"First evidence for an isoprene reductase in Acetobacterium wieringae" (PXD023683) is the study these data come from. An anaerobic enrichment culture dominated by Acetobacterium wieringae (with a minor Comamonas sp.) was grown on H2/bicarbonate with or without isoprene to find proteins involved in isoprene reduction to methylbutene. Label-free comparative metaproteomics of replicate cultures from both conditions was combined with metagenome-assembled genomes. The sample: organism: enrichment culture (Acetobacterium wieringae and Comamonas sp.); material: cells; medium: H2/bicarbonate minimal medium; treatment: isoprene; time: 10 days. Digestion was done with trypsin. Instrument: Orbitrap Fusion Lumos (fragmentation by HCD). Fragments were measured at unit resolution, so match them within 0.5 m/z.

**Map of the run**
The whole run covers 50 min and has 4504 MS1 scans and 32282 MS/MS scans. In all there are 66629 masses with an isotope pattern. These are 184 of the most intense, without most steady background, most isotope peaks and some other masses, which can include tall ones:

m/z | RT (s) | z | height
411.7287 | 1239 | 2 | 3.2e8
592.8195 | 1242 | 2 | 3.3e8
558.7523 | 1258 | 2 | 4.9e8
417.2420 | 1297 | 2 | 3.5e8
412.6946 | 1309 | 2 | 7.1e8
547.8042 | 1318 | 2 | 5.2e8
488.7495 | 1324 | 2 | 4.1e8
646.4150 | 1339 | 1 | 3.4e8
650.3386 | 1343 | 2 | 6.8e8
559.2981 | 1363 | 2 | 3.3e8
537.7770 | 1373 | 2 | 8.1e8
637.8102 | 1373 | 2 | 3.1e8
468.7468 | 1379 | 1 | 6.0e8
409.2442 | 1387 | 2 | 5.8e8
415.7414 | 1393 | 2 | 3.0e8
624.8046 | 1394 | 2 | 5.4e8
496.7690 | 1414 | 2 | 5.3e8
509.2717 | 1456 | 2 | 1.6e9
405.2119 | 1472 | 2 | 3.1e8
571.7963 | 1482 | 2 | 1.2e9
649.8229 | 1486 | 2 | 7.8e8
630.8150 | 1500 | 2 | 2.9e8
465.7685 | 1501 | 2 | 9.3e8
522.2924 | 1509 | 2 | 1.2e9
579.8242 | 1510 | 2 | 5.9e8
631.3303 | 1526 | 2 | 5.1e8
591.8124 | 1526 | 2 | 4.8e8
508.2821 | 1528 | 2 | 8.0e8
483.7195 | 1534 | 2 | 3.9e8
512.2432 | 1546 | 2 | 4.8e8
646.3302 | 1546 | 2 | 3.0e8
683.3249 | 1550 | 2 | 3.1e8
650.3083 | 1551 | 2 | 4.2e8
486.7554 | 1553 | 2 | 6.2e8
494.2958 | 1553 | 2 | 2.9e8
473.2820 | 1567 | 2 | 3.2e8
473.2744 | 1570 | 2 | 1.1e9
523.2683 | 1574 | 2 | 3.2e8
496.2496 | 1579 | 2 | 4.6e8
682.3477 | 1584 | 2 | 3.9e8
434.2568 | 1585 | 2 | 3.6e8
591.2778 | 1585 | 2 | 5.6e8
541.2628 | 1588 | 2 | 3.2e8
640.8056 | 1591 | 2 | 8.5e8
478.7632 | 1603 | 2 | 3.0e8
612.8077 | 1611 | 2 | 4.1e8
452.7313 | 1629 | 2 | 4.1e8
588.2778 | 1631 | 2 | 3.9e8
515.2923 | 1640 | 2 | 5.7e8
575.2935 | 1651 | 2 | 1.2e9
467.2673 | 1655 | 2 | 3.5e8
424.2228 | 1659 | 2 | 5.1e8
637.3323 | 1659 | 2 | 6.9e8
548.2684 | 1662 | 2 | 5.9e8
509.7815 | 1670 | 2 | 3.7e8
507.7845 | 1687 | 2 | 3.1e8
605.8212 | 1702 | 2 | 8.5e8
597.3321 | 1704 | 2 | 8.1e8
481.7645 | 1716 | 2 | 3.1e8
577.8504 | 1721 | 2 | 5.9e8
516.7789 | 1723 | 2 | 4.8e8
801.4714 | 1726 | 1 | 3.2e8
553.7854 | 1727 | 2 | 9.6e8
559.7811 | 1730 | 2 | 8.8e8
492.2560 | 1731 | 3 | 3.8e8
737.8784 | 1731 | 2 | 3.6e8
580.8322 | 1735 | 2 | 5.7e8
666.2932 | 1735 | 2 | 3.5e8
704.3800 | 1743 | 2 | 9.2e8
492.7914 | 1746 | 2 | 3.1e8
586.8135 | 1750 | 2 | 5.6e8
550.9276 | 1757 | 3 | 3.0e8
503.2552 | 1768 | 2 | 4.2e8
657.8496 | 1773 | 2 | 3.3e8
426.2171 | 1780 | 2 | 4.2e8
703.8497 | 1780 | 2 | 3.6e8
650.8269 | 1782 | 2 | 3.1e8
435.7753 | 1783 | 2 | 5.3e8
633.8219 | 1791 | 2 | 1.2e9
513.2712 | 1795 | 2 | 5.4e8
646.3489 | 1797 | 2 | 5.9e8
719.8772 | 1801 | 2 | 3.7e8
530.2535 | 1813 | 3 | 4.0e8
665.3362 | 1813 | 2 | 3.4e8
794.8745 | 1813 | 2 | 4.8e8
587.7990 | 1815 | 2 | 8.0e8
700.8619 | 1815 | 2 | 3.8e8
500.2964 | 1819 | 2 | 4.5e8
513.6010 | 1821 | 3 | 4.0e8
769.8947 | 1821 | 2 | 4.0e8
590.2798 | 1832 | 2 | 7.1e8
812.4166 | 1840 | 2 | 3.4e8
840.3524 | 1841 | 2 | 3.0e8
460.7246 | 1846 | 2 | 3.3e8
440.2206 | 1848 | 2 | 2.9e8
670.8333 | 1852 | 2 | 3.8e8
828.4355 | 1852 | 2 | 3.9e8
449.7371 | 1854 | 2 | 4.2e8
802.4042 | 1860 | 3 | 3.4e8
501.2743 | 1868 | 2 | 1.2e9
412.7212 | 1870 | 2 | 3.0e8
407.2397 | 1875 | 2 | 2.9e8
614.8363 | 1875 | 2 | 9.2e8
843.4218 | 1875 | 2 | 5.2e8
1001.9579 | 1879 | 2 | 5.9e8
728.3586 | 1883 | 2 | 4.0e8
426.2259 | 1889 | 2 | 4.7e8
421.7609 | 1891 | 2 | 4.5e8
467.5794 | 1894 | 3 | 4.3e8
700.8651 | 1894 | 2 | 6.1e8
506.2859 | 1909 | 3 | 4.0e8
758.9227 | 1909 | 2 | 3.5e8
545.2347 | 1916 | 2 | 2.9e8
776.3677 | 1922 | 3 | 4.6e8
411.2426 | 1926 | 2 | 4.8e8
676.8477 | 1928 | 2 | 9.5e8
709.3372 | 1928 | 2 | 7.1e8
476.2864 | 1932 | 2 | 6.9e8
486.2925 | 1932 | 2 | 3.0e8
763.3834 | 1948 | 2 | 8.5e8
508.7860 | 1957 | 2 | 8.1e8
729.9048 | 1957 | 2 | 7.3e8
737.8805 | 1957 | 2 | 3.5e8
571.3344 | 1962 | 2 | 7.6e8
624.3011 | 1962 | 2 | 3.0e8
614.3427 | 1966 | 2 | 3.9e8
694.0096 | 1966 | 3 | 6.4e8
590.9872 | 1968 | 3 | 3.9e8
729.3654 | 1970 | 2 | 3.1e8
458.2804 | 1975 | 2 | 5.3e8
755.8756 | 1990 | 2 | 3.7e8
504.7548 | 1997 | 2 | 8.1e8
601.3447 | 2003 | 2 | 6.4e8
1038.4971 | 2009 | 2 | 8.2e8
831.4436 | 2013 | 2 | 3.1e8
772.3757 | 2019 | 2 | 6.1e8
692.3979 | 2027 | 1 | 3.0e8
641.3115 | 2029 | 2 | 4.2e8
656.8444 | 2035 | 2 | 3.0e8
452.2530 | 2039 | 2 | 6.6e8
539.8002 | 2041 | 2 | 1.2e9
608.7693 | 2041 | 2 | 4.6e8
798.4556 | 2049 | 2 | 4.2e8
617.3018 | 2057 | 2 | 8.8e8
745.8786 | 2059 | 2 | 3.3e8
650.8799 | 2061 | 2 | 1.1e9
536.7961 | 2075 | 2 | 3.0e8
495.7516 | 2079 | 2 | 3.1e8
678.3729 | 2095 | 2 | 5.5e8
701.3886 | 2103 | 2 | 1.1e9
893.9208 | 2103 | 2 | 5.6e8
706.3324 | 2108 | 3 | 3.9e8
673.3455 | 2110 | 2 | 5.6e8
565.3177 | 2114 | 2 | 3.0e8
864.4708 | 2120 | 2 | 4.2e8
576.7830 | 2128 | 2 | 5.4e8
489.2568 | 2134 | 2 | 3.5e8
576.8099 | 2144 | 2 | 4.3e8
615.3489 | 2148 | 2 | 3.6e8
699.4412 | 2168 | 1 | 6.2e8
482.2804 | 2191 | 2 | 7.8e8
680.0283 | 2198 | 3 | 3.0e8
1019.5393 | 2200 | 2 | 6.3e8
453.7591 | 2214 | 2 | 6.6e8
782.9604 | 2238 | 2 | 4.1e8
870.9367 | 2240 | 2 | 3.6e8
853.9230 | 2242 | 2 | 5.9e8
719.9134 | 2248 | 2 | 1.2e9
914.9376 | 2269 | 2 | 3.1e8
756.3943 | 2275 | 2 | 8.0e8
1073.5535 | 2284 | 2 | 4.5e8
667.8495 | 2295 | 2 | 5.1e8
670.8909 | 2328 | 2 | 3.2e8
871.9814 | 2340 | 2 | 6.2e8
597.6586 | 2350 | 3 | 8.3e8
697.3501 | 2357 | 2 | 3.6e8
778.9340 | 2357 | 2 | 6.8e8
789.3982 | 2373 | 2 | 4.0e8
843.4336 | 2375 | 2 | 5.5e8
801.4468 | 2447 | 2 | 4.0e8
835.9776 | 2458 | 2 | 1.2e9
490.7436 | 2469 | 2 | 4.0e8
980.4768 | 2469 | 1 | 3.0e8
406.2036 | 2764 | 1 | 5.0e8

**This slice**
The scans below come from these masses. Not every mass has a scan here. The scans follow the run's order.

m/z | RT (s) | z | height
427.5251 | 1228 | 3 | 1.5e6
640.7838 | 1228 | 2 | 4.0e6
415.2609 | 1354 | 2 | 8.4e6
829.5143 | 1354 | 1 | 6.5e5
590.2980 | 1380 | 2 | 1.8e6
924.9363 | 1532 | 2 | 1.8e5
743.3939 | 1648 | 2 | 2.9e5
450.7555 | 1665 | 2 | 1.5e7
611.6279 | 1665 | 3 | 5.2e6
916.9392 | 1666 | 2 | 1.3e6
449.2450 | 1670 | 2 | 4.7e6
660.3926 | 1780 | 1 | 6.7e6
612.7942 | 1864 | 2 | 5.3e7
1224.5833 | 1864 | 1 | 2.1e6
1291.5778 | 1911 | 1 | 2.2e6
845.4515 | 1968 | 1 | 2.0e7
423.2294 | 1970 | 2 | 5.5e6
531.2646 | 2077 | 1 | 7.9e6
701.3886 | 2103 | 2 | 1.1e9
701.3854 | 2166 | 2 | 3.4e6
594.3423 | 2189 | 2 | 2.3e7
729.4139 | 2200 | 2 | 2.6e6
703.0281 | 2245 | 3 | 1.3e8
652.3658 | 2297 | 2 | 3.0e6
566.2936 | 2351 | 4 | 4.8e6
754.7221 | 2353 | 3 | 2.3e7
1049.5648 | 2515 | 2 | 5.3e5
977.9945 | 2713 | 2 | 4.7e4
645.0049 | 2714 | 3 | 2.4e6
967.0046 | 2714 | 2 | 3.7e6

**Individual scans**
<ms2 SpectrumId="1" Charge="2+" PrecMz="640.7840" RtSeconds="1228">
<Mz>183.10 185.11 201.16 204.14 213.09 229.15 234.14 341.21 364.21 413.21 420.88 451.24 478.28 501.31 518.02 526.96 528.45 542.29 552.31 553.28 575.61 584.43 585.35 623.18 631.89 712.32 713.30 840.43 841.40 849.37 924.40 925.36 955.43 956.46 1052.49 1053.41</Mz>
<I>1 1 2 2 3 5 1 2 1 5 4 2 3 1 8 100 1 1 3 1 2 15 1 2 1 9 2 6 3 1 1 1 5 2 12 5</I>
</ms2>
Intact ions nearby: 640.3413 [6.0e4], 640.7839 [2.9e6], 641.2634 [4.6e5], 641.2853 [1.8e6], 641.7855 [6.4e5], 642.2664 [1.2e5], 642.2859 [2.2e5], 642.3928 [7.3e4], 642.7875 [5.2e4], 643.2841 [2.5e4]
Identified fragments:
  204.14 y2 +GK
  364.21 y3 +C[Carbamidomethyl]
  451.24 y4 +S
  712.32 y6 +C[Carbamidomethyl]T
  840.43 y7 +K
  420.88 y7++
  955.43 y8 +D
  478.28 y8++
  1052.49 y9 +P
  526.96 y9++
  584.43 y10++ +D
  229.15 b2 +ID
  518.02 y9-H2O++
  201.16 a2
  413.21 a4
  713.30 y6 isotope
  841.40 y7 isotope
  956.46 y8 isotope
  1053.41 y9 isotope
Shortlist:
1) IDPDKC[Carbamidomethyl]TSC[Carbamidomethyl]GK, 99%

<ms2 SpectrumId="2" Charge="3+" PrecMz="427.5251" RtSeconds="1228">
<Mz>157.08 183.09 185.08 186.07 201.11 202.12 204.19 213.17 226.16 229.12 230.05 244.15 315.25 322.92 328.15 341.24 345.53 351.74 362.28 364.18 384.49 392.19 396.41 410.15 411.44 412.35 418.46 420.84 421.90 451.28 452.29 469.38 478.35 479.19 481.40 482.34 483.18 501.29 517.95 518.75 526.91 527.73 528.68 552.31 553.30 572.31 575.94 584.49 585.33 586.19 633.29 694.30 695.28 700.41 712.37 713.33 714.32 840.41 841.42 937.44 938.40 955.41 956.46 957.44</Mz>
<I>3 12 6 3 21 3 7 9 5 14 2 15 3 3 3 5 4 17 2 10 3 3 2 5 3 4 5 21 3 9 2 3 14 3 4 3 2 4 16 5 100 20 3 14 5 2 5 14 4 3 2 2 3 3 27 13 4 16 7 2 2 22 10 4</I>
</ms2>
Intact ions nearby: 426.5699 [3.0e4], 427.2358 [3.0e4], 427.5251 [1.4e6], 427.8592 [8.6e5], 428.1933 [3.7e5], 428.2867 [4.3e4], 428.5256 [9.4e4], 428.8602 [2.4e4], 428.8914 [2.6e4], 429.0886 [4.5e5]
The same neutral mass as scan 1, at another charge and at about the same time. Shared peaks include that scan's y4, y6, y7, y7++, y8, y8++, y9++ and y10++.
Identified fragments:
  204.19 y2 +GK
  364.18 y3 +C[Carbamidomethyl]
  451.28 y4 +S
  226.16 y4++
  552.31 y5 +T
  712.37 y6 +C[Carbamidomethyl]
  840.41 y7 +K
  420.84 y7++
  955.41 y8 +D
  478.35 y8++
  526.91 y9++ +P
  351.74 y9+++
  584.49 y10++ +D
  229.12 b2 +ID
  694.30 y6-H2O
  937.44 y8-H2O
  517.95 y9-H2O++
  201.11 a2
  452.29 y4 isotope
  553.30 y5 isotope
  713.33 y6 isotope
  841.42 y7 isotope
  956.46 y8 isotope
Shortlist:
1) IDPDKC[Carbamidomethyl]TSC[Carbamidomethyl]GK, 99%

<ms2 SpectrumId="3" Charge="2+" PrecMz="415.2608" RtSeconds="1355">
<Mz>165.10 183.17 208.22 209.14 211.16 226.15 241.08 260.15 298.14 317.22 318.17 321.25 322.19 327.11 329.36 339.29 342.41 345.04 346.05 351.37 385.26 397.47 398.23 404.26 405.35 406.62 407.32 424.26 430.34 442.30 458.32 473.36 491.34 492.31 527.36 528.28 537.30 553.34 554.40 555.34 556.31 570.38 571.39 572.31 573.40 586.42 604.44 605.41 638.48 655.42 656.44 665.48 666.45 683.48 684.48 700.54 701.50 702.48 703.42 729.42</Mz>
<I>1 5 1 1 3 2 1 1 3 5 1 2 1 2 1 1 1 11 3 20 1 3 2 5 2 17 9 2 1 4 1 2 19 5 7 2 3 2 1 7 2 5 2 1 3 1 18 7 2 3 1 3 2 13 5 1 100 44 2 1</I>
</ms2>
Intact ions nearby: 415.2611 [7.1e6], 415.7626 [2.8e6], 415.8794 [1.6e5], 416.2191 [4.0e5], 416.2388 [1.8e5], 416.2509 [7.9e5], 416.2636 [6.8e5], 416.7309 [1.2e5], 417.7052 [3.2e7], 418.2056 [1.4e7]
Identified fragments:
  317.22 y3 +GLK
  404.26 y4 +S
  491.34 y5 +S
  604.44 y6 +L
  701.50 y7 +P
  351.37 y7++
  226.15 b2 +KP
  570.38 b6
  683.48 b7 +L
  321.25 b3-H2O
  553.34 b6-NH3
  665.48 b7-H2O
  655.42 a7
  406.62 precursor-H2O++
  405.35 y4 isotope
  492.31 y5 isotope
  571.39 b6 isotope
  605.41 y6 isotope
  702.48 y7 isotope
Shortlist:
1) KPLSSGLK, 99%

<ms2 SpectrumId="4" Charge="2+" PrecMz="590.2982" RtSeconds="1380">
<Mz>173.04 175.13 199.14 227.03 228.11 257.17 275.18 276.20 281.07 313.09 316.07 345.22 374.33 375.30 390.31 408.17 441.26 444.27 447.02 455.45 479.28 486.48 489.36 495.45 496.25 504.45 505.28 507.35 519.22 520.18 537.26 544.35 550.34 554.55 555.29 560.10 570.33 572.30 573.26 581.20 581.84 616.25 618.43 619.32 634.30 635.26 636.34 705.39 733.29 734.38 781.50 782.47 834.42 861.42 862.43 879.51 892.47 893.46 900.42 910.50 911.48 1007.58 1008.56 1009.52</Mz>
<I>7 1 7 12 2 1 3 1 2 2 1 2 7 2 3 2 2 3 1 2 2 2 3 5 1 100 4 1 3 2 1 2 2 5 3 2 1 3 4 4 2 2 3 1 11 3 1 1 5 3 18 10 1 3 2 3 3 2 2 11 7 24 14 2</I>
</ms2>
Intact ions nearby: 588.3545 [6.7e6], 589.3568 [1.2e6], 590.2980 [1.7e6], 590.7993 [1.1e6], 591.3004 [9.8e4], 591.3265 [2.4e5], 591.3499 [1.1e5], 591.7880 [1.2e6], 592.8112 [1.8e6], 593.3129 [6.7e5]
Identified fragments:
  275.18 y2 +KK
  374.33 y3 +V
  489.36 y4 +D
  618.43 y5 +E
  781.50 y6 +Y
  910.50 y7 +E
  1007.58 y8 +P
  504.45 y8++
  173.04 b2 +AT
  892.47 y7-H2O
  375.30 y3 isotope
  619.32 y5 isotope
  782.47 y6 isotope
  911.48 y7 isotope
  1008.56 y8 isotope
Shortlist:
1) ATPEYEDVKK, 99%

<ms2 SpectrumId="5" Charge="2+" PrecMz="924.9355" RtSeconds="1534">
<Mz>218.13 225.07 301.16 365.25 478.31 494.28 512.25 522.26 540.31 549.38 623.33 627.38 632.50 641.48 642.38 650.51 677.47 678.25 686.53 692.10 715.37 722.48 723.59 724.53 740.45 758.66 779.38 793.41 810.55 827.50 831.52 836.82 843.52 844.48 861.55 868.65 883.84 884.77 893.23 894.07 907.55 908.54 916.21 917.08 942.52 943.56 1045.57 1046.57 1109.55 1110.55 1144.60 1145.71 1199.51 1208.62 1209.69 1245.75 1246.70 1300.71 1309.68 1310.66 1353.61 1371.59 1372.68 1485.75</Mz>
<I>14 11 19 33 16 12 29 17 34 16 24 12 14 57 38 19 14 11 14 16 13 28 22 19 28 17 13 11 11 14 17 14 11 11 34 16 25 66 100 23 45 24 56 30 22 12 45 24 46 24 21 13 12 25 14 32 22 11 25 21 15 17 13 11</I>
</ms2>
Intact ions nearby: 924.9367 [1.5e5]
Identified fragments:
  365.25 y3 +MSK
  478.31 y4 +L
  549.38 y5 +A
  650.51 y6 +T
  779.38 y7 +E
  907.55 y8 +Q
  1109.55 y10 +SD
  1208.62 y11 +V
  1309.68 y12 +T
  868.65 y16++
  540.31 b5
  641.48 b6 +T
  740.45 b7 +V
  827.50 b8 +S
  942.52 b9 +D
  1199.51 b11 +QE
  1300.71 b12 +T
  1371.59 b13 +A
  686.53 b13++
  632.50 y6-H2O
  522.26 b5-H2O
  623.33 b6-H2O
  722.48 b7-H2O
  1353.61 b13-H2O
  916.21 precursor-H2O++
  908.54 y8 isotope
  943.56 b9 isotope
  1110.55 y10 isotope
  1209.69 y11 isotope
  1310.66 y12 isotope
  1372.68 b13 isotope
Shortlist:
1) ISDSHTVSDQETALMSK, 60%
2) ISDSHTVSDQETALM[Oxidation]AK, 30%
More than one peptide fits the precursor and some of the fragments.

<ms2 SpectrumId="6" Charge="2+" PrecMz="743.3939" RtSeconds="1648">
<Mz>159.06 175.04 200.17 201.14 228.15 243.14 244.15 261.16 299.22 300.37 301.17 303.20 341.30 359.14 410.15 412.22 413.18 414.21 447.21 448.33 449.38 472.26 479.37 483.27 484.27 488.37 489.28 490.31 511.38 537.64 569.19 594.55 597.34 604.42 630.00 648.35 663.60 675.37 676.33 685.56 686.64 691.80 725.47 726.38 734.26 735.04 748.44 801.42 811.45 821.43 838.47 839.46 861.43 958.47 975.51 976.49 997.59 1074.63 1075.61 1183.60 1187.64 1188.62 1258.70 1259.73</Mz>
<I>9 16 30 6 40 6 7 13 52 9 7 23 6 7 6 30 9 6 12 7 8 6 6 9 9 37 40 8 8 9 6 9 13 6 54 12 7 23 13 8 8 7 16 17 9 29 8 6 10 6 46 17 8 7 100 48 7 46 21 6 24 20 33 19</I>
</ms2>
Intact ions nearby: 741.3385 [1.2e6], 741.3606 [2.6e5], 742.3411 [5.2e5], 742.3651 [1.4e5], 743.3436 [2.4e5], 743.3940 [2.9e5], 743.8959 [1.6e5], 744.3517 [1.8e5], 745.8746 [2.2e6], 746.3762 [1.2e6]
Identified fragments:
  175.04 y1 +R
  303.20 y2 +K
  489.28 y4 +GE
  604.42 y5 +D
  675.37 y6 +A
  838.47 y7 +Y
  975.51 y8 +H
  488.37 y8++
  1074.63 y9 +V
  1187.64 y10 +L
  594.55 y10++
  1258.70 y11 +A
  630.00 y11++
  686.64 y12++ +I
  228.15 b2 +NI
  299.22 b3 +A
  412.22 b4 +L
  511.38 b5 +V
  648.35 b6 +H
  811.45 b7 +Y
  997.59 b9 +AD
  1183.60 b11 +GE
  472.26 y4-NH3
  821.43 y7-NH3
  958.47 y8-NH3
  479.37 y8-H2O++
  200.17 a2
  483.27 a5
  734.26 precursor-H2O++
  413.18 b4 isotope
  490.31 y4 isotope
  676.33 y6 isotope
  839.46 y7 isotope
  976.49 y8 isotope
  1075.61 y9 isotope
  1188.62 y10 isotope
  1259.73 y11 isotope
Shortlist:
1) NIALVHYADGEKR, 99%

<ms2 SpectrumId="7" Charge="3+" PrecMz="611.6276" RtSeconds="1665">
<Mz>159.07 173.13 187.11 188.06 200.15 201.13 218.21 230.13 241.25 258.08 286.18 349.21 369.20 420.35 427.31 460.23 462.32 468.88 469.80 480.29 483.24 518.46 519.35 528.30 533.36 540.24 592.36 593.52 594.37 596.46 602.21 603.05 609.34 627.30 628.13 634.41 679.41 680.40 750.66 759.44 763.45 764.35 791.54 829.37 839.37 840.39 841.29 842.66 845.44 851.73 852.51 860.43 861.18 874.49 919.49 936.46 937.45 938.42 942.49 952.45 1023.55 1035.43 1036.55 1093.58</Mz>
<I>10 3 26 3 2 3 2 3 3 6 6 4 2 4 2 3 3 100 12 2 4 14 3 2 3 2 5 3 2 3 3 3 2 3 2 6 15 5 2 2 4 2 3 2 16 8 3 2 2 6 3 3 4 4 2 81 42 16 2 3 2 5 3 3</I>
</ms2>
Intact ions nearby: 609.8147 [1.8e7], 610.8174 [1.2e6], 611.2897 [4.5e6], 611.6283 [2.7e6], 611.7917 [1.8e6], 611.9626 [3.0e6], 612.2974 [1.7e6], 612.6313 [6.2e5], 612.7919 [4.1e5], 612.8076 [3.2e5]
Identified fragments:
  218.21 y2 +AK
  349.21 y3 +M
  462.32 y4 +L
  533.36 y5 +A
  634.41 y6 +T
  763.45 y7 +E
  1093.58 y10 +SDQ
  759.44 y14++
  860.43 y16++ +SD
  159.07 b3++ +ISD
  540.24 b5 +SH
  942.49 b9
  173.13 a2
  764.35 y7 isotope
Shortlist:
1) ISDSHTVSDQETALMAK, 90%

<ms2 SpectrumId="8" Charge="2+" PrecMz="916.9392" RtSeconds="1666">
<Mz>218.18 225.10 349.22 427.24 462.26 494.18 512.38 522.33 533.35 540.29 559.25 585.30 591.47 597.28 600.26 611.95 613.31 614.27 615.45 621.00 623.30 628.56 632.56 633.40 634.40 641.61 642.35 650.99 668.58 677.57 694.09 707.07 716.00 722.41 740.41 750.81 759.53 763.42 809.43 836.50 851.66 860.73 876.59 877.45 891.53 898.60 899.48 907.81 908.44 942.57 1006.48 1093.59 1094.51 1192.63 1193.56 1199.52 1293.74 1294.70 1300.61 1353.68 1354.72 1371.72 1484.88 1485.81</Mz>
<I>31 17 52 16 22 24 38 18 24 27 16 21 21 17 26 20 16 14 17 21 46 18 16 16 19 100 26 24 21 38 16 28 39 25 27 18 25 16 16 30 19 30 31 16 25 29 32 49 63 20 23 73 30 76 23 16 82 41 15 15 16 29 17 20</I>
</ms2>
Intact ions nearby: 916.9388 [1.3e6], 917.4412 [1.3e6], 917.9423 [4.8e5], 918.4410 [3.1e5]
The same neutral mass as scan 7, at another charge and at about the same time. Shared peaks include scan 7's y3, y4, y5, y6, y7, y10, y14++ and y16++.
Identified fragments:
  218.18 y2 +AK
  349.22 y3 +M
  462.26 y4 +L
  533.35 y5 +A
  634.40 y6 +T
  763.42 y7 +E
  891.53 y8 +Q
  1006.48 y9 +D
  1093.59 y10 +S
  1192.63 y11 +V
  1293.74 y12 +T
  716.00 y13++ +H
  759.53 y14++ +S
  860.73 y16++ +SD
  540.29 b5
  740.41 b7 +TV
  942.57 b9 +SD
  1199.52 b11 +QE
  600.26 b11++
  1300.61 b12 +T
  650.99 b12++
  1371.72 b13 +A
  1484.88 b14 +L
  707.07 y13-H2O++
  522.33 b5-H2O
  623.30 b6-H2O
  722.41 b7-H2O
  809.43 b8-H2O
  1353.68 b13-H2O
  1354.72 b13-NH3
  613.31 a6
  907.81 precursor-H2O++
  1094.51 y10 isotope
  1193.56 y11 isotope
  1294.70 y12 isotope
Shortlist:
1) ISDSHTVSDQETALMAK, 99%

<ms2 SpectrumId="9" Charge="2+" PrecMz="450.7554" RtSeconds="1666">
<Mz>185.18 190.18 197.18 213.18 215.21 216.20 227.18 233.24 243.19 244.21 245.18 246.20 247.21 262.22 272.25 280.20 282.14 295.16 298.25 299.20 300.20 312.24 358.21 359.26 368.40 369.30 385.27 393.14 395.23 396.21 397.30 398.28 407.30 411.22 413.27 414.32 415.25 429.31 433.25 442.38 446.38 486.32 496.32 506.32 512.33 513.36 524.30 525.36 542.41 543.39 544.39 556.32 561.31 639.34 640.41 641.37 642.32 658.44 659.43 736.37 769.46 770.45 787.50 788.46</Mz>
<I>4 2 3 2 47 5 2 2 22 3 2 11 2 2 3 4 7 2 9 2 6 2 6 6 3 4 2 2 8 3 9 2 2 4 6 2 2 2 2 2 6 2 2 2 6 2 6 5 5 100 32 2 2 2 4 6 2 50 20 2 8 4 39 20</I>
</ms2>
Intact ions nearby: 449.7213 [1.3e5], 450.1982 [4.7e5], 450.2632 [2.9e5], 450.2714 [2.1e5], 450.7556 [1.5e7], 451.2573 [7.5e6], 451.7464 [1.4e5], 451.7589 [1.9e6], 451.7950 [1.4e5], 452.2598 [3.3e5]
Identified fragments:
  246.20 y2 +VK
  446.38 y4 +SI
  543.39 y5 +P
  272.25 y5++
  658.44 y6 +D
  787.50 y7 +E
  243.19 b2 +LE
  358.21 b3 +D
  542.41 b5 +PS
  429.31 y4-NH3
  640.41 y6-H2O
  641.37 y6-NH3
  769.46 y7-H2O
  524.30 b5-H2O
  215.21 a2
  544.39 y5 isotope
  642.32 y6-NH3 isotope
  659.43 y6 isotope
  788.46 y7 isotope
Shortlist:
1) LEDPSIVK, 99%

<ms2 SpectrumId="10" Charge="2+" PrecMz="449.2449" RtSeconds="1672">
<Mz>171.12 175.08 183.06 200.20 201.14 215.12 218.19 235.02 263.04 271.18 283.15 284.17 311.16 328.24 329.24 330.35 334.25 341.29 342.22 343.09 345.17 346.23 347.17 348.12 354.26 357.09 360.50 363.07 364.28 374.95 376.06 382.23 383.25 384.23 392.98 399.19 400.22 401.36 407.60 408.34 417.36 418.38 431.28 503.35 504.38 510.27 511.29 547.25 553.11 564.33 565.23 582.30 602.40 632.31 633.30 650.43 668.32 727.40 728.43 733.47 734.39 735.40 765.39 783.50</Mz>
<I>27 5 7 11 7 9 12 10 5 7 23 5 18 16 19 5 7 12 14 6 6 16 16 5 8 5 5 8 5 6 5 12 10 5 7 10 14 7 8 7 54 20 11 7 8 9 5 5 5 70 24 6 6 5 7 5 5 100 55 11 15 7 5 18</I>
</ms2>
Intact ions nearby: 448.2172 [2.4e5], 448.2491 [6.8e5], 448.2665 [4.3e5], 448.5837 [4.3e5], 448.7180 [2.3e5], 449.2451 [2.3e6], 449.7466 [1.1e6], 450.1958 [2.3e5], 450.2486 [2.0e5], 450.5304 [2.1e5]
Identified fragments:
  218.19 y2 +AK
  346.23 y3 +Q
  417.36 y4 +A
  564.33 y5 +F
  727.40 y6 +Y
  171.12 b2 +AV
  334.25 b3 +Y
  200.20 y2-H2O
  328.24 y3-H2O
  329.24 y3-NH3
  400.22 y4-NH3
  733.47 b7-H2O
  734.39 b7-NH3
  418.38 y4 isotope
  565.23 y5 isotope
  728.43 y6 isotope
  735.40 b7-NH3 isotope
Shortlist:
1) AVYFAQAK, 85%

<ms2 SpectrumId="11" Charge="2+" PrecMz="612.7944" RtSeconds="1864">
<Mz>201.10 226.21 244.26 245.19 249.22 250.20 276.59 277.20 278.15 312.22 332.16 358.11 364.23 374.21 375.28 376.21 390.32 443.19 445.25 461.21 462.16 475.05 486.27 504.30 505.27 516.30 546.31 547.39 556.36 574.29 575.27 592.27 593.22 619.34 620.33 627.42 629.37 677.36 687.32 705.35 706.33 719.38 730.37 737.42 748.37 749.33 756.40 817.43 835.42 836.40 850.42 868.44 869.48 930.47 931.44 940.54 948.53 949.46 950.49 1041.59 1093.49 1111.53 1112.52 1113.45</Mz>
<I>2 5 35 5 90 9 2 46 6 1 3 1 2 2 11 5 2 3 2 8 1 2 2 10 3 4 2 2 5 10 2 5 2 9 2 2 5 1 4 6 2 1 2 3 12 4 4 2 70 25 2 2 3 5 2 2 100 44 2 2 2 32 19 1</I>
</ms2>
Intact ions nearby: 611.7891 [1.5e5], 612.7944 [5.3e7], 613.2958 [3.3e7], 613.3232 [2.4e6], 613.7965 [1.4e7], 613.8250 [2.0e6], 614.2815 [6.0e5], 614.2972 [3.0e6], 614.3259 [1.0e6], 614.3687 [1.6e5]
Identified fragments:
  244.26 y2 +PK
  375.28 y3 +M
  504.30 y4 +E
  619.34 y5 +D
  748.37 y6 +E
  835.42 y7 +S
  948.53 y8 +L
  1111.53 y9 +Y
  556.36 y9++
  277.20 b2 +IY
  390.32 b3 +L
  850.42 b7
  226.21 y2-H2O
  486.27 y4-H2O
  730.37 y6-H2O
  817.43 y7-H2O
  930.47 y8-H2O
  249.22 a2
  505.27 y4 isotope
  620.33 y5 isotope
  749.33 y6 isotope
  836.40 y7 isotope
  949.46 y8 isotope
  1112.52 y9 isotope
Shortlist:
1) IYLSEDEMPK, 99%

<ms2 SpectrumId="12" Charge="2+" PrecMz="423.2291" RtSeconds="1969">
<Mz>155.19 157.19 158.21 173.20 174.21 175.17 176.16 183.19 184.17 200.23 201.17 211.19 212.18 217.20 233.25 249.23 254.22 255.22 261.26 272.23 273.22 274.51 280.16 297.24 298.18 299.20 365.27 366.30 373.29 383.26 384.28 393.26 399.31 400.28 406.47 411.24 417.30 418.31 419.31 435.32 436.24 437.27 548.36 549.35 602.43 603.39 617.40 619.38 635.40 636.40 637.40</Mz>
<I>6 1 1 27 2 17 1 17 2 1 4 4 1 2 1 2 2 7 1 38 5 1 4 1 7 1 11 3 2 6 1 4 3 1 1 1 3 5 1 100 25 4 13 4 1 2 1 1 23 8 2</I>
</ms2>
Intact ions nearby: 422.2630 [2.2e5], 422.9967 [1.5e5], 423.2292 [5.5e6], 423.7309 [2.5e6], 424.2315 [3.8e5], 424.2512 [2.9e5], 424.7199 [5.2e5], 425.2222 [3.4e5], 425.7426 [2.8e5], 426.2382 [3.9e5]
Identified fragments:
  175.17 y1 +R
  272.23 y2 +P
  435.32 y3 +Y
  548.36 y4 +I
  635.40 y5 +S
  211.19 b2 +[Gln->pyro-Glu]-QV
  298.18 b3 +S
  255.22 y2-NH3
  417.30 y3-H2O
  418.31 y3-NH3
  280.16 b3-H2O
  393.26 b4-H2O
  183.19 a2
  383.26 a4
  419.31 y3-NH3 isotope
  436.24 y3 isotope
  549.35 y4 isotope
  636.40 y5 isotope
Shortlist:
1) [Gln->pyro-Glu]-QVSIYPR, 99%

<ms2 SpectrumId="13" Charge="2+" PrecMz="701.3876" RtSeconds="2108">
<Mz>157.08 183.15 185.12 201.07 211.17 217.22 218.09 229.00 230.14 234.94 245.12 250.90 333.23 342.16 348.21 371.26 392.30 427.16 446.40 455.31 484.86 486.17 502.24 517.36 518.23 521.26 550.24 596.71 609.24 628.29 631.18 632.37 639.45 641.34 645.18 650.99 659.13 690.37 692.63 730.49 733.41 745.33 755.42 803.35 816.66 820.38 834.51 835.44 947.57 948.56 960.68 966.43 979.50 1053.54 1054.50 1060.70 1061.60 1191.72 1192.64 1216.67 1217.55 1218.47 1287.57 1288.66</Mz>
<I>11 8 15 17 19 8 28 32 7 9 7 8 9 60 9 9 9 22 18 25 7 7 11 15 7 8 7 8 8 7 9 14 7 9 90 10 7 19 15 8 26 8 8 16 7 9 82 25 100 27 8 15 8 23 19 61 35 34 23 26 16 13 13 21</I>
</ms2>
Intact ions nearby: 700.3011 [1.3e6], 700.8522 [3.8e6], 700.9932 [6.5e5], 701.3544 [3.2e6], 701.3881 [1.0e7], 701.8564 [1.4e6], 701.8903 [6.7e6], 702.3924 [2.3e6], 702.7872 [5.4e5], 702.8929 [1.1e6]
Identified fragments:
  218.09 y2 +AK
  446.40 y4 +EV
  517.36 y5 +A
  632.37 y6 +D
  733.41 y7 +T
  834.51 y8 +T
  947.57 y9 +I
  1060.70 y10 +I
  1191.72 y11 +M
  596.71 y11++
  1288.66 y12 +P
  645.18 y12++
  211.17 b2 +IP
  342.16 b3 +M
  455.31 b4 +I
  201.07 y2-NH3
  550.24 b5-H2O
  183.15 a2
  692.63 precursor-H2O++
  835.44 y8 isotope
  948.56 y9 isotope
  1061.60 y10 isotope
  1192.64 y11 isotope
Shortlist:
1) IPMIITTDAEVAK, 99%

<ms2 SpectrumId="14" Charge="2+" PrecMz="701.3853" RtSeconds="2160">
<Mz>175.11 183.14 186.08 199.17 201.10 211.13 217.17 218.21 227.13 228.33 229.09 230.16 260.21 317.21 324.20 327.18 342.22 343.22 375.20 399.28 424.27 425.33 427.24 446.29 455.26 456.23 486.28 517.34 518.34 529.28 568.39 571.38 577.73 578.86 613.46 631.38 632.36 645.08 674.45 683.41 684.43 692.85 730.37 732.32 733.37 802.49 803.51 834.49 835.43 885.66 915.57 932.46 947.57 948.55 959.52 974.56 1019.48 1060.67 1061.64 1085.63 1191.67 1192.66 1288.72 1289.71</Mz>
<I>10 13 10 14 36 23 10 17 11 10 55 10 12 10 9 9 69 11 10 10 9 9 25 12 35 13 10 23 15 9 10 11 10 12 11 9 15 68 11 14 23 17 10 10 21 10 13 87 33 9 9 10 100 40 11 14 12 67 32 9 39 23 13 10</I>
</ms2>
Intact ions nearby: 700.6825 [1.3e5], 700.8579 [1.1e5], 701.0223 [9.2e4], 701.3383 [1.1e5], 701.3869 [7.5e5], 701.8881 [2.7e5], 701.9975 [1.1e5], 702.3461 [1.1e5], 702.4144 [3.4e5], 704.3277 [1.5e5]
The same precursor as scan 13. Shared peaks include scan 13's y6, y7, y8, y9, y10, y11, y12 and y12++.
Identified fragments:
  218.21 y2 +AK
  317.21 y3 +V
  446.29 y4 +E
  517.34 y5 +A
  632.36 y6 +D
  733.37 y7 +T
  834.49 y8 +T
  947.57 y9 +I
  1060.67 y10 +I
  1191.67 y11 +M
  1288.72 y12 +P
  645.08 y12++
  211.13 b2 +IP
  342.22 b3 +M
  455.26 b4 +I
  568.39 b5 +I
  885.66 b8 +TTD
  1085.63 b10 +AE
  324.20 b3-H2O
  183.14 a2
  427.24 a4
  456.23 b4 isotope
  835.43 y8 isotope
  948.55 y9 isotope
  1061.64 y10 isotope
  1192.66 y11 isotope
  1289.71 y12 isotope
Shortlist:
1) IPMIITTDAEVAK, 99%

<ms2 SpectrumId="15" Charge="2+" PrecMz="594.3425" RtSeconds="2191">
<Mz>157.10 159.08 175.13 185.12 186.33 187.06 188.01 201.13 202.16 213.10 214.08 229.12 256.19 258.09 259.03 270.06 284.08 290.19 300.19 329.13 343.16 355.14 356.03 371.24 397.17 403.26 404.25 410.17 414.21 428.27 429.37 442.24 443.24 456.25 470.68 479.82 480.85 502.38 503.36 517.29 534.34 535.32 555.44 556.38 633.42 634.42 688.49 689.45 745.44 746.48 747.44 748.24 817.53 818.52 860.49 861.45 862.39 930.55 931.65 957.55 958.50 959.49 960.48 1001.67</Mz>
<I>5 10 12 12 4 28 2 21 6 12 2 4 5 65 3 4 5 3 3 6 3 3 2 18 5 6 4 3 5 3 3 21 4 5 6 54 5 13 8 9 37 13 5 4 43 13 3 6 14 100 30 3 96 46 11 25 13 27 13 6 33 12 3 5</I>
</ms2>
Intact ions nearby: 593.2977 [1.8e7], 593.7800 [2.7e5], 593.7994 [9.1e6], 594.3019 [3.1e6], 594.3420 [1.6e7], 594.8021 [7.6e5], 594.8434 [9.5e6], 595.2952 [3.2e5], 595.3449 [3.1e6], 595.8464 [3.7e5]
Identified fragments:
  175.13 y1 +R
  534.34 y4 +PVY
  633.42 y5 +V
  746.48 y6 +I
  817.53 y7 +A
  930.55 y8 +L
  1001.67 y9 +A
  187.06 b2 +DA
  258.09 b3 +A
  371.24 b4 +L
  442.24 b5 +A
  555.44 b6 +I
  157.10 y1-H2O
  517.29 y4-NH3
  159.08 a2
  343.16 a4
  414.21 a5
  443.24 b5 isotope
  535.32 y4 isotope
  634.42 y5 isotope
  747.44 y6 isotope
  818.52 y7 isotope
  931.65 y8 isotope
Shortlist:
1) DAALAIVPVYR, 99%

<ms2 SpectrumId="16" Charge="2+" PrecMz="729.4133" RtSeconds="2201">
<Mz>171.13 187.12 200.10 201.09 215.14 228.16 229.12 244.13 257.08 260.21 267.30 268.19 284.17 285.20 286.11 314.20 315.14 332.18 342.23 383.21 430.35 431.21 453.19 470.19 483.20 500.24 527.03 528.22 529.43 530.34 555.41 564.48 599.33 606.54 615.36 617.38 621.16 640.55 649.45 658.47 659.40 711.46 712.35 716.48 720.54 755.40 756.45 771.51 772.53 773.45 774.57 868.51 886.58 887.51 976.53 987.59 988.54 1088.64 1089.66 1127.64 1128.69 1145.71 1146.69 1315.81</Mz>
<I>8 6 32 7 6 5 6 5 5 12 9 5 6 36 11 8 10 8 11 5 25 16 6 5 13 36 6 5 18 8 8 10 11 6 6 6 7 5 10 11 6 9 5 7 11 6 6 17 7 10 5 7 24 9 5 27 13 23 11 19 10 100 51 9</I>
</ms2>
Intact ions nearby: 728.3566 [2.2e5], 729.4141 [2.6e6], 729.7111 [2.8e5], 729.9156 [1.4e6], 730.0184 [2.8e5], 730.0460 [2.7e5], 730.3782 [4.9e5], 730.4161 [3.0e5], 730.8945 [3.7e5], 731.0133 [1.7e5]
Identified fragments:
  260.21 y2 +LK
  430.35 y4 +GI
  529.43 y5 +V
  658.47 y6 +E
  771.51 y7 +L
  886.58 y8 +D
  987.59 y9 +T
  1088.64 y10 +T
  1145.71 y11 +G
  1315.81 y13 +GI
  200.10 b3 +AAG
  640.55 y6-H2O
  868.51 y8-H2O
  1127.64 y11-H2O
  564.48 y11-H2O++
  649.45 y13-H2O++
  453.19 b6-H2O
  285.20 a4
  342.23 a5
  720.54 precursor-H2O++
  530.34 y5 isotope
  887.51 y8 isotope
  988.54 y9 isotope
  1089.66 y10 isotope
  1146.69 y11 isotope
Shortlist:
1) AAGIGTTDLEVGILK, 99%

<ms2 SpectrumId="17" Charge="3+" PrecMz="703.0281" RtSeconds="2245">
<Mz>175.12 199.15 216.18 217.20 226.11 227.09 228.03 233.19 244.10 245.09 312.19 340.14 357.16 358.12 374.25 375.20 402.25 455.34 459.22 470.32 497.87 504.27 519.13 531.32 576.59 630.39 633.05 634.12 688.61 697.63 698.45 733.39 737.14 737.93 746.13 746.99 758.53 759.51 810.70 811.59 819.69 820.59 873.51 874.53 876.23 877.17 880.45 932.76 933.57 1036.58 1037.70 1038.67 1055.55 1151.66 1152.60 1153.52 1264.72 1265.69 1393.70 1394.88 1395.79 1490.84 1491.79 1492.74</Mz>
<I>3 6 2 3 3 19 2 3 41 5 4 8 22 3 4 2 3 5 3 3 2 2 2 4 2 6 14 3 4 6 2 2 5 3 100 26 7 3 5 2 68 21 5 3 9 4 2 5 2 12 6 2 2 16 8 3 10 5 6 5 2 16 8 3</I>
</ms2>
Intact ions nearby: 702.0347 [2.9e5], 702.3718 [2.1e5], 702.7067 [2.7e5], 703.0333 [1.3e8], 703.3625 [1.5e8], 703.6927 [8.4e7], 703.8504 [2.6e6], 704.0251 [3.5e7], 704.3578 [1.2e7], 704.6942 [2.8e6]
Identified fragments:
  175.12 y1 +R
  402.25 y3 +QV
  531.32 y4 +E
  630.39 y5 +V
  758.53 y6 +K
  873.51 y7 +D
  1036.58 y8 +Y
  1151.66 y9 +D
  576.59 y9++
  1264.72 y10 +I
  633.05 y10++
  1393.70 y11 +E
  1490.84 y12 +P
  746.13 y12++
  819.69 y13++ +F
  876.23 y14++ +I
  932.76 y15++ +L
  244.10 b2 +DQ
  357.16 b3 +L
  470.32 b4 +I
  226.11 b2-H2O
  227.09 b2-NH3
  340.14 b3-NH3
  216.18 a2
  358.12 b3 isotope
  759.51 y6 isotope
  874.53 y7 isotope
  1037.70 y8 isotope
  1152.60 y9 isotope
  1265.69 y10 isotope
  1394.88 y11 isotope
  1491.79 y12 isotope
Shortlist:
1) DQLIFPEIDYDKVEQVR, 99%

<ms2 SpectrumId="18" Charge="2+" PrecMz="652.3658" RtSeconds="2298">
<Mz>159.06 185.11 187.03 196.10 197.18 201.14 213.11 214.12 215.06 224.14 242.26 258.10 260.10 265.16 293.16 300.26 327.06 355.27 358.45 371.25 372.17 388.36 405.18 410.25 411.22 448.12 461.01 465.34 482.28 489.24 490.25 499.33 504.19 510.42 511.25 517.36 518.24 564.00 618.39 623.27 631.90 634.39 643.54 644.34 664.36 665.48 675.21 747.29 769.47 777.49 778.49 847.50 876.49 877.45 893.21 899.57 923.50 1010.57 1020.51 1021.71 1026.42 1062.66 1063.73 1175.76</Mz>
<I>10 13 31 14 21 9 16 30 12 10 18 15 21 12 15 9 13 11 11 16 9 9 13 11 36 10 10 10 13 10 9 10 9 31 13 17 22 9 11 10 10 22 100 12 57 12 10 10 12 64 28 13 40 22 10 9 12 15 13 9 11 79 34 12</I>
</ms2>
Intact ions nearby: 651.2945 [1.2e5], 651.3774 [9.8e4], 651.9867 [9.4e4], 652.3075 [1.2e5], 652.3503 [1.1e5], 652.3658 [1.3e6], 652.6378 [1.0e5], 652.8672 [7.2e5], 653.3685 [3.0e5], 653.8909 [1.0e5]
Identified fragments:
  260.10 y2 +LK
  388.36 y3 +Q
  517.36 y4 +E
  664.36 y5 +F
  777.49 y6 +L
  876.49 y7 +V
  1062.66 y9 +GE
  1175.76 y10 +L
  371.25 y3-NH3
  224.14 b2-H2O
  410.25 b4-H2O
  411.22 b4-NH3
  769.47 b7-H2O
  899.57 b8-NH3
  214.12 a2
  242.26 b2 or y2-H2O
  499.33 y4-H2O or a5
  643.54 precursor-H2O++
  665.48 y5 isotope
  778.49 y6 isotope
  877.45 y7 isotope
  1063.73 y9 isotope
Shortlist:
1) QLGEVLFEQLK, 99%

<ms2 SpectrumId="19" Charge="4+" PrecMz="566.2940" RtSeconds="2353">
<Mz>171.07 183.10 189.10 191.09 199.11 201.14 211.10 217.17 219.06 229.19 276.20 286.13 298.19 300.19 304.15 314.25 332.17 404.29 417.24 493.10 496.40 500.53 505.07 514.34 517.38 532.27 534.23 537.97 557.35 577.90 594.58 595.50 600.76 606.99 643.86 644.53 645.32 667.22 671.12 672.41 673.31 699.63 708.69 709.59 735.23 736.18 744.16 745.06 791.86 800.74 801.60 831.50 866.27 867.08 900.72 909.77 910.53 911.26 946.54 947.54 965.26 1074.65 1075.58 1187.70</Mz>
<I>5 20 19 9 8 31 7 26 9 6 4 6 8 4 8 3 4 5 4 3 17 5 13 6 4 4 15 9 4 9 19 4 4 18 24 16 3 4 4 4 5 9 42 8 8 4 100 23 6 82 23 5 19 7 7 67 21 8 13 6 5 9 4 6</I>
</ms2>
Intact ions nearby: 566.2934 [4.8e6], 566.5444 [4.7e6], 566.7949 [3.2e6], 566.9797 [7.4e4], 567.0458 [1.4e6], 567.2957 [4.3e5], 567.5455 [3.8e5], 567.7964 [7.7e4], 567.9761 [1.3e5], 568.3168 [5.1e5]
Identified fragments:
  276.20 y2 +EK
  404.29 y3 +K
  517.38 y4 +L
  831.50 y7 +ANE
  946.54 y8 +D
  1074.65 y9 +K
  1187.70 y10 +L
  594.58 y10++
  643.86 y11++ +V
  708.69 y12++ +E
  744.16 y13++ +A
  496.40 y13+++
  800.74 y14++ +L
  534.23 y14+++
  866.27 y15++ +M
  577.90 y15+++
  909.77 y16++ +S
  606.99 y16+++
  229.19 b2 +EV
  532.27 b5 +SES
  699.63 y12-H2O++
  211.10 b2-H2O
  298.19 b3-H2O
  201.14 a2
  417.24 a4
  947.54 y8 isotope
Shortlist:
1) EVSESMLAEVLKDANELKEK, 99%

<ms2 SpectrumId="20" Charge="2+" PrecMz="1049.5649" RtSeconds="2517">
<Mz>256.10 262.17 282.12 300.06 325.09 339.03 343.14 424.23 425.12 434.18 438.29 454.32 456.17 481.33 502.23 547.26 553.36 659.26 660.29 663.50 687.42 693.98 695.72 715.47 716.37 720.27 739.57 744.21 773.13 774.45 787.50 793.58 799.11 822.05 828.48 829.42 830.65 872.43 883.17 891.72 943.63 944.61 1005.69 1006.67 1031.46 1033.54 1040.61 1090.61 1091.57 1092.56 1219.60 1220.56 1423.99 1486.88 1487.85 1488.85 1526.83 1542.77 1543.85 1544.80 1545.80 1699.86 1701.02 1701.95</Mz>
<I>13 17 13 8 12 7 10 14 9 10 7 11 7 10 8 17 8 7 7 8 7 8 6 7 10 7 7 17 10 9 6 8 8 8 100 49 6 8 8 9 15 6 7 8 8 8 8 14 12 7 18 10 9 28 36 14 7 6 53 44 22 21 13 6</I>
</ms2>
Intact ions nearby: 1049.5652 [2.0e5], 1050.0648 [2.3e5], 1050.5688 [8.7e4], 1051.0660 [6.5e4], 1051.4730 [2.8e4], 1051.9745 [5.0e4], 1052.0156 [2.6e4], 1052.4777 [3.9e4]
Identified fragments:
  262.17 y2 +SR
  434.18 y4 +GD
  547.26 y5 +L
  828.48 y8 +PAI
  943.63 y9 +D
  1090.61 y10 +F
  1219.60 y11 +E
  1486.88 y14 +PGL
  744.21 y14++
  1543.85 y15 +G
  822.05 y16++ +V
  1699.86 y17 +G
  300.06 b3 +ISV
  456.17 b5 +VG
  1526.83 y15-NH3
  282.12 b3-H2O
  438.29 b5-H2O
  1040.61 precursor-H2O++
  829.42 y8 isotope
  944.61 y9 isotope
  1220.56 y11 isotope
  1544.80 y15 isotope
  1701.02 y17 isotope
Shortlist:
1) ISVVGVGPGLEFDPAILGDSR, 99%

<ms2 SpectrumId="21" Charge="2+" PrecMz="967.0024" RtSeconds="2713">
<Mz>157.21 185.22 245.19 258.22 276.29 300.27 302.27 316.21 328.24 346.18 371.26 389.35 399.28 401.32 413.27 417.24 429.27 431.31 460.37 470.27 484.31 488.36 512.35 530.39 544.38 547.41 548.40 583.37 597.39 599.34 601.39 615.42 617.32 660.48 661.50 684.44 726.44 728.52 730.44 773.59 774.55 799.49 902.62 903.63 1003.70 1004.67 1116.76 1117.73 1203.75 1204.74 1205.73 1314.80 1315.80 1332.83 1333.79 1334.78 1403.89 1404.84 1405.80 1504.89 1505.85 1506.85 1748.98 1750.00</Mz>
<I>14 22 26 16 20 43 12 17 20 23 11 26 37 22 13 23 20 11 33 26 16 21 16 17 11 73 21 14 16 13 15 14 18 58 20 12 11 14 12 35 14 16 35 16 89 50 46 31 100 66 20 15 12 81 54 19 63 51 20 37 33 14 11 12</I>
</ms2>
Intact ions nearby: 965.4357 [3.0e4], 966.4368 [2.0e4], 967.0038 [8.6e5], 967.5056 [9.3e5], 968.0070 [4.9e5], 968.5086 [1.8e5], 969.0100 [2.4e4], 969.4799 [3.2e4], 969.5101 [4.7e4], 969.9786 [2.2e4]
Identified fragments:
  276.29 y2 +EK
  389.35 y3 +I
  460.37 y4 +A
  547.41 y5 +S
  660.48 y6 +L
  773.59 y7 +I
  902.62 y8 +E
  1003.70 y9 +T
  1116.76 y10 +L
  1203.75 y11 +S
  1332.83 y12 +E
  1403.89 y13 +A
  1504.89 y14 +T
  1748.98 y16 +DE
  185.22 b2 +IA
  300.27 b3 +D
  429.27 b4 +E
  530.39 b5 +T
  601.39 b6 +A
  730.44 b7 +E
  258.22 y2-H2O
  371.26 y3-H2O
  1314.80 y12-H2O
  512.35 b5-H2O
  583.37 b6-H2O
  799.49 b8-H2O
  157.21 a2
  401.32 a4
  548.40 y5 isotope
  661.50 y6 isotope
  774.55 y7 isotope
  903.63 y8 isotope
  1004.67 y9 isotope
  1117.73 y10 isotope
  1204.74 y11 isotope
  1333.79 y12 isotope
  1404.84 y13 isotope
  1505.85 y14 isotope
  1750.00 y16 isotope
Shortlist:
1) IADETAESLTEILSAIEK, 99%

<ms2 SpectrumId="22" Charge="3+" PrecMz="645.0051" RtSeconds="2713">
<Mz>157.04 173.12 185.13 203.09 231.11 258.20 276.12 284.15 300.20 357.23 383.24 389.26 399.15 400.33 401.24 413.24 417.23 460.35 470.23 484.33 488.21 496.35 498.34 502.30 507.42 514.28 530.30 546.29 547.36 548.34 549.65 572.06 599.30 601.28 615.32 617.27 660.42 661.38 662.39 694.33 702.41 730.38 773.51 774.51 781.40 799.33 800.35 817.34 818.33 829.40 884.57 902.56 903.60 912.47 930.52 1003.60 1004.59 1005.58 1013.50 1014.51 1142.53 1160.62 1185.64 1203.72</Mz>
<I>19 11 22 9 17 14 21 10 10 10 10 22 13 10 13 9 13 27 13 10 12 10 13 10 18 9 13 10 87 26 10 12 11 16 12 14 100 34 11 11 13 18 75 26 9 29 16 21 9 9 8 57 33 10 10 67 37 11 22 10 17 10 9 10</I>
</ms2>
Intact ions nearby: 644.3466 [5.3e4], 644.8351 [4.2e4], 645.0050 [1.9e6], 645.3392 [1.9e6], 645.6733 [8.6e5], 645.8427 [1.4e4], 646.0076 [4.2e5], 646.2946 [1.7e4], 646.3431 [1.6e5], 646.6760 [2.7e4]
Same neutral mass as scan 21, at another charge and at about the same time. Shared peaks include scan 21's y3, y4, y5, y6, y7, y8, y9 and y11.
Identified fragments:
  276.12 y2 +EK
  389.26 y3 +I
  460.35 y4 +A
  547.36 y5 +S
  660.42 y6 +L
  773.51 y7 +I
  902.56 y8 +E
  1003.60 y9 +T
  1203.72 y11 +SL
  702.41 y13++ +AE
  185.13 b2 +IA
  300.20 b3 +D
  530.30 b5 +ET
  601.28 b6 +A
  730.38 b7 +E
  817.34 b8 +S
  930.52 b9 +L
  1160.62 b11 +TE
  829.40 b16++
  258.20 y2-H2O
  884.57 y8-H2O
  799.33 b8-H2O
  912.47 b9-H2O
  1013.50 b10-H2O
  507.42 b10-H2O++
  1142.53 b11-H2O
  401.24 a4
  502.30 y9++ or a5
  548.34 y5 isotope
  661.38 y6 isotope
  774.51 y7 isotope
  800.35 b8-H2O isotope
  818.33 b8 isotope
  903.60 y8 isotope
  1004.59 y9 isotope
  1014.51 b10-H2O isotope
Shortlist:
1) IADETAESLTEILSAIEK, 98%

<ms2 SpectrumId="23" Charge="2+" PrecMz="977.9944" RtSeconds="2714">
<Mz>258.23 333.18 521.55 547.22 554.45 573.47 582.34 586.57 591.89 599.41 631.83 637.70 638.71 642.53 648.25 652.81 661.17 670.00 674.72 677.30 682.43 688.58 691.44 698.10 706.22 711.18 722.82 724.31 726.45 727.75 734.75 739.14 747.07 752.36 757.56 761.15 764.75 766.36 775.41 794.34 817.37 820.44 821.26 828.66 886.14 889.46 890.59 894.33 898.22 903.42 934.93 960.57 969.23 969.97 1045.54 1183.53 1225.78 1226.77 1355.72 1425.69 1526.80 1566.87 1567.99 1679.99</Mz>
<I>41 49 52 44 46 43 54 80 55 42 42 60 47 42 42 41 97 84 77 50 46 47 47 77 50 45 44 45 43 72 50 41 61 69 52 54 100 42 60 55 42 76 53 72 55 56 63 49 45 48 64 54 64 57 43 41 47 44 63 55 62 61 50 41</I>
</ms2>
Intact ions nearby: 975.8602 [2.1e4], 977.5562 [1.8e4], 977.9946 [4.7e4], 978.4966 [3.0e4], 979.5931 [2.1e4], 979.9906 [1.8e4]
Identified fragments:
  547.22 y5
  1225.78 y11
  1425.69 y13 +AE
  1526.80 y14 +T
  828.66 y15++ +E
  886.14 y16++ +D
  817.37 b8
  1566.87 b15
  1679.99 b16 +I
  969.23 precursor-H2O++
  1226.77 y11 isotope
  1567.99 b15 isotope
Shortlist:
1) IADETAESLTEILSAIEK and a sodium ion in place of a proton (+21.982 Da), position not fixed by the fragments, 40%

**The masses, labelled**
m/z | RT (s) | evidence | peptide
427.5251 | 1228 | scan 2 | IDPDKC[Carbamidomethyl]TSC[Carbamidomethyl]GK
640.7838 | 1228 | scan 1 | IDPDKC[Carbamidomethyl]TSC[Carbamidomethyl]GK
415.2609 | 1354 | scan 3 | KPLSSGLK
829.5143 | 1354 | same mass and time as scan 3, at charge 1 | KPLSSGLK
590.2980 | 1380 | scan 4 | ATPEYEDVKK
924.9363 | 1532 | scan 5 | ISDSHTVSDQETALMSK (uncertain)
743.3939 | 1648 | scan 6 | NIALVHYADGEKR
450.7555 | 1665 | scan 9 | LEDPSIVK
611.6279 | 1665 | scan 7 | ISDSHTVSDQETALMAK
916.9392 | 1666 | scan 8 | ISDSHTVSDQETALMAK
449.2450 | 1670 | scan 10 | AVYFAQAK
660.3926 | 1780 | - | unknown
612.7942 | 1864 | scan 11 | IYLSEDEMPK
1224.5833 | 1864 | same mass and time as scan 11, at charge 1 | IYLSEDEMPK
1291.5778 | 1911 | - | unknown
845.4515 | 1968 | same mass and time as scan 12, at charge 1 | [Gln->pyro-Glu]-QVSIYPR
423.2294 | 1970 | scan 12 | [Gln->pyro-Glu]-QVSIYPR
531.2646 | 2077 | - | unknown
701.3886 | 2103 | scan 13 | IPMIITTDAEVAK
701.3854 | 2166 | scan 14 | IPMIITTDAEVAK
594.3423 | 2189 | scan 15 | DAALAIVPVYR
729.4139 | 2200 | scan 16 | AAGIGTTDLEVGILK
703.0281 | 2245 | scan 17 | DQLIFPEIDYDKVEQVR
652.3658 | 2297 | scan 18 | QLGEVLFEQLK
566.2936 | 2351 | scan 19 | EVSESMLAEVLKDANELKEK
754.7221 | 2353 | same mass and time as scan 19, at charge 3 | EVSESMLAEVLKDANELKEK
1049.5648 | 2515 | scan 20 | ISVVGVGPGLEFDPAILGDSR
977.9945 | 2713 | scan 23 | IADETAESLTEILSAIEK with a sodium ion in place of a proton (+21.982 Da); the site is not settled (only a guess)
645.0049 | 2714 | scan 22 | IADETAESLTEILSAIEK
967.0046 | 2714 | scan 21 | IADETAESLTEILSAIEK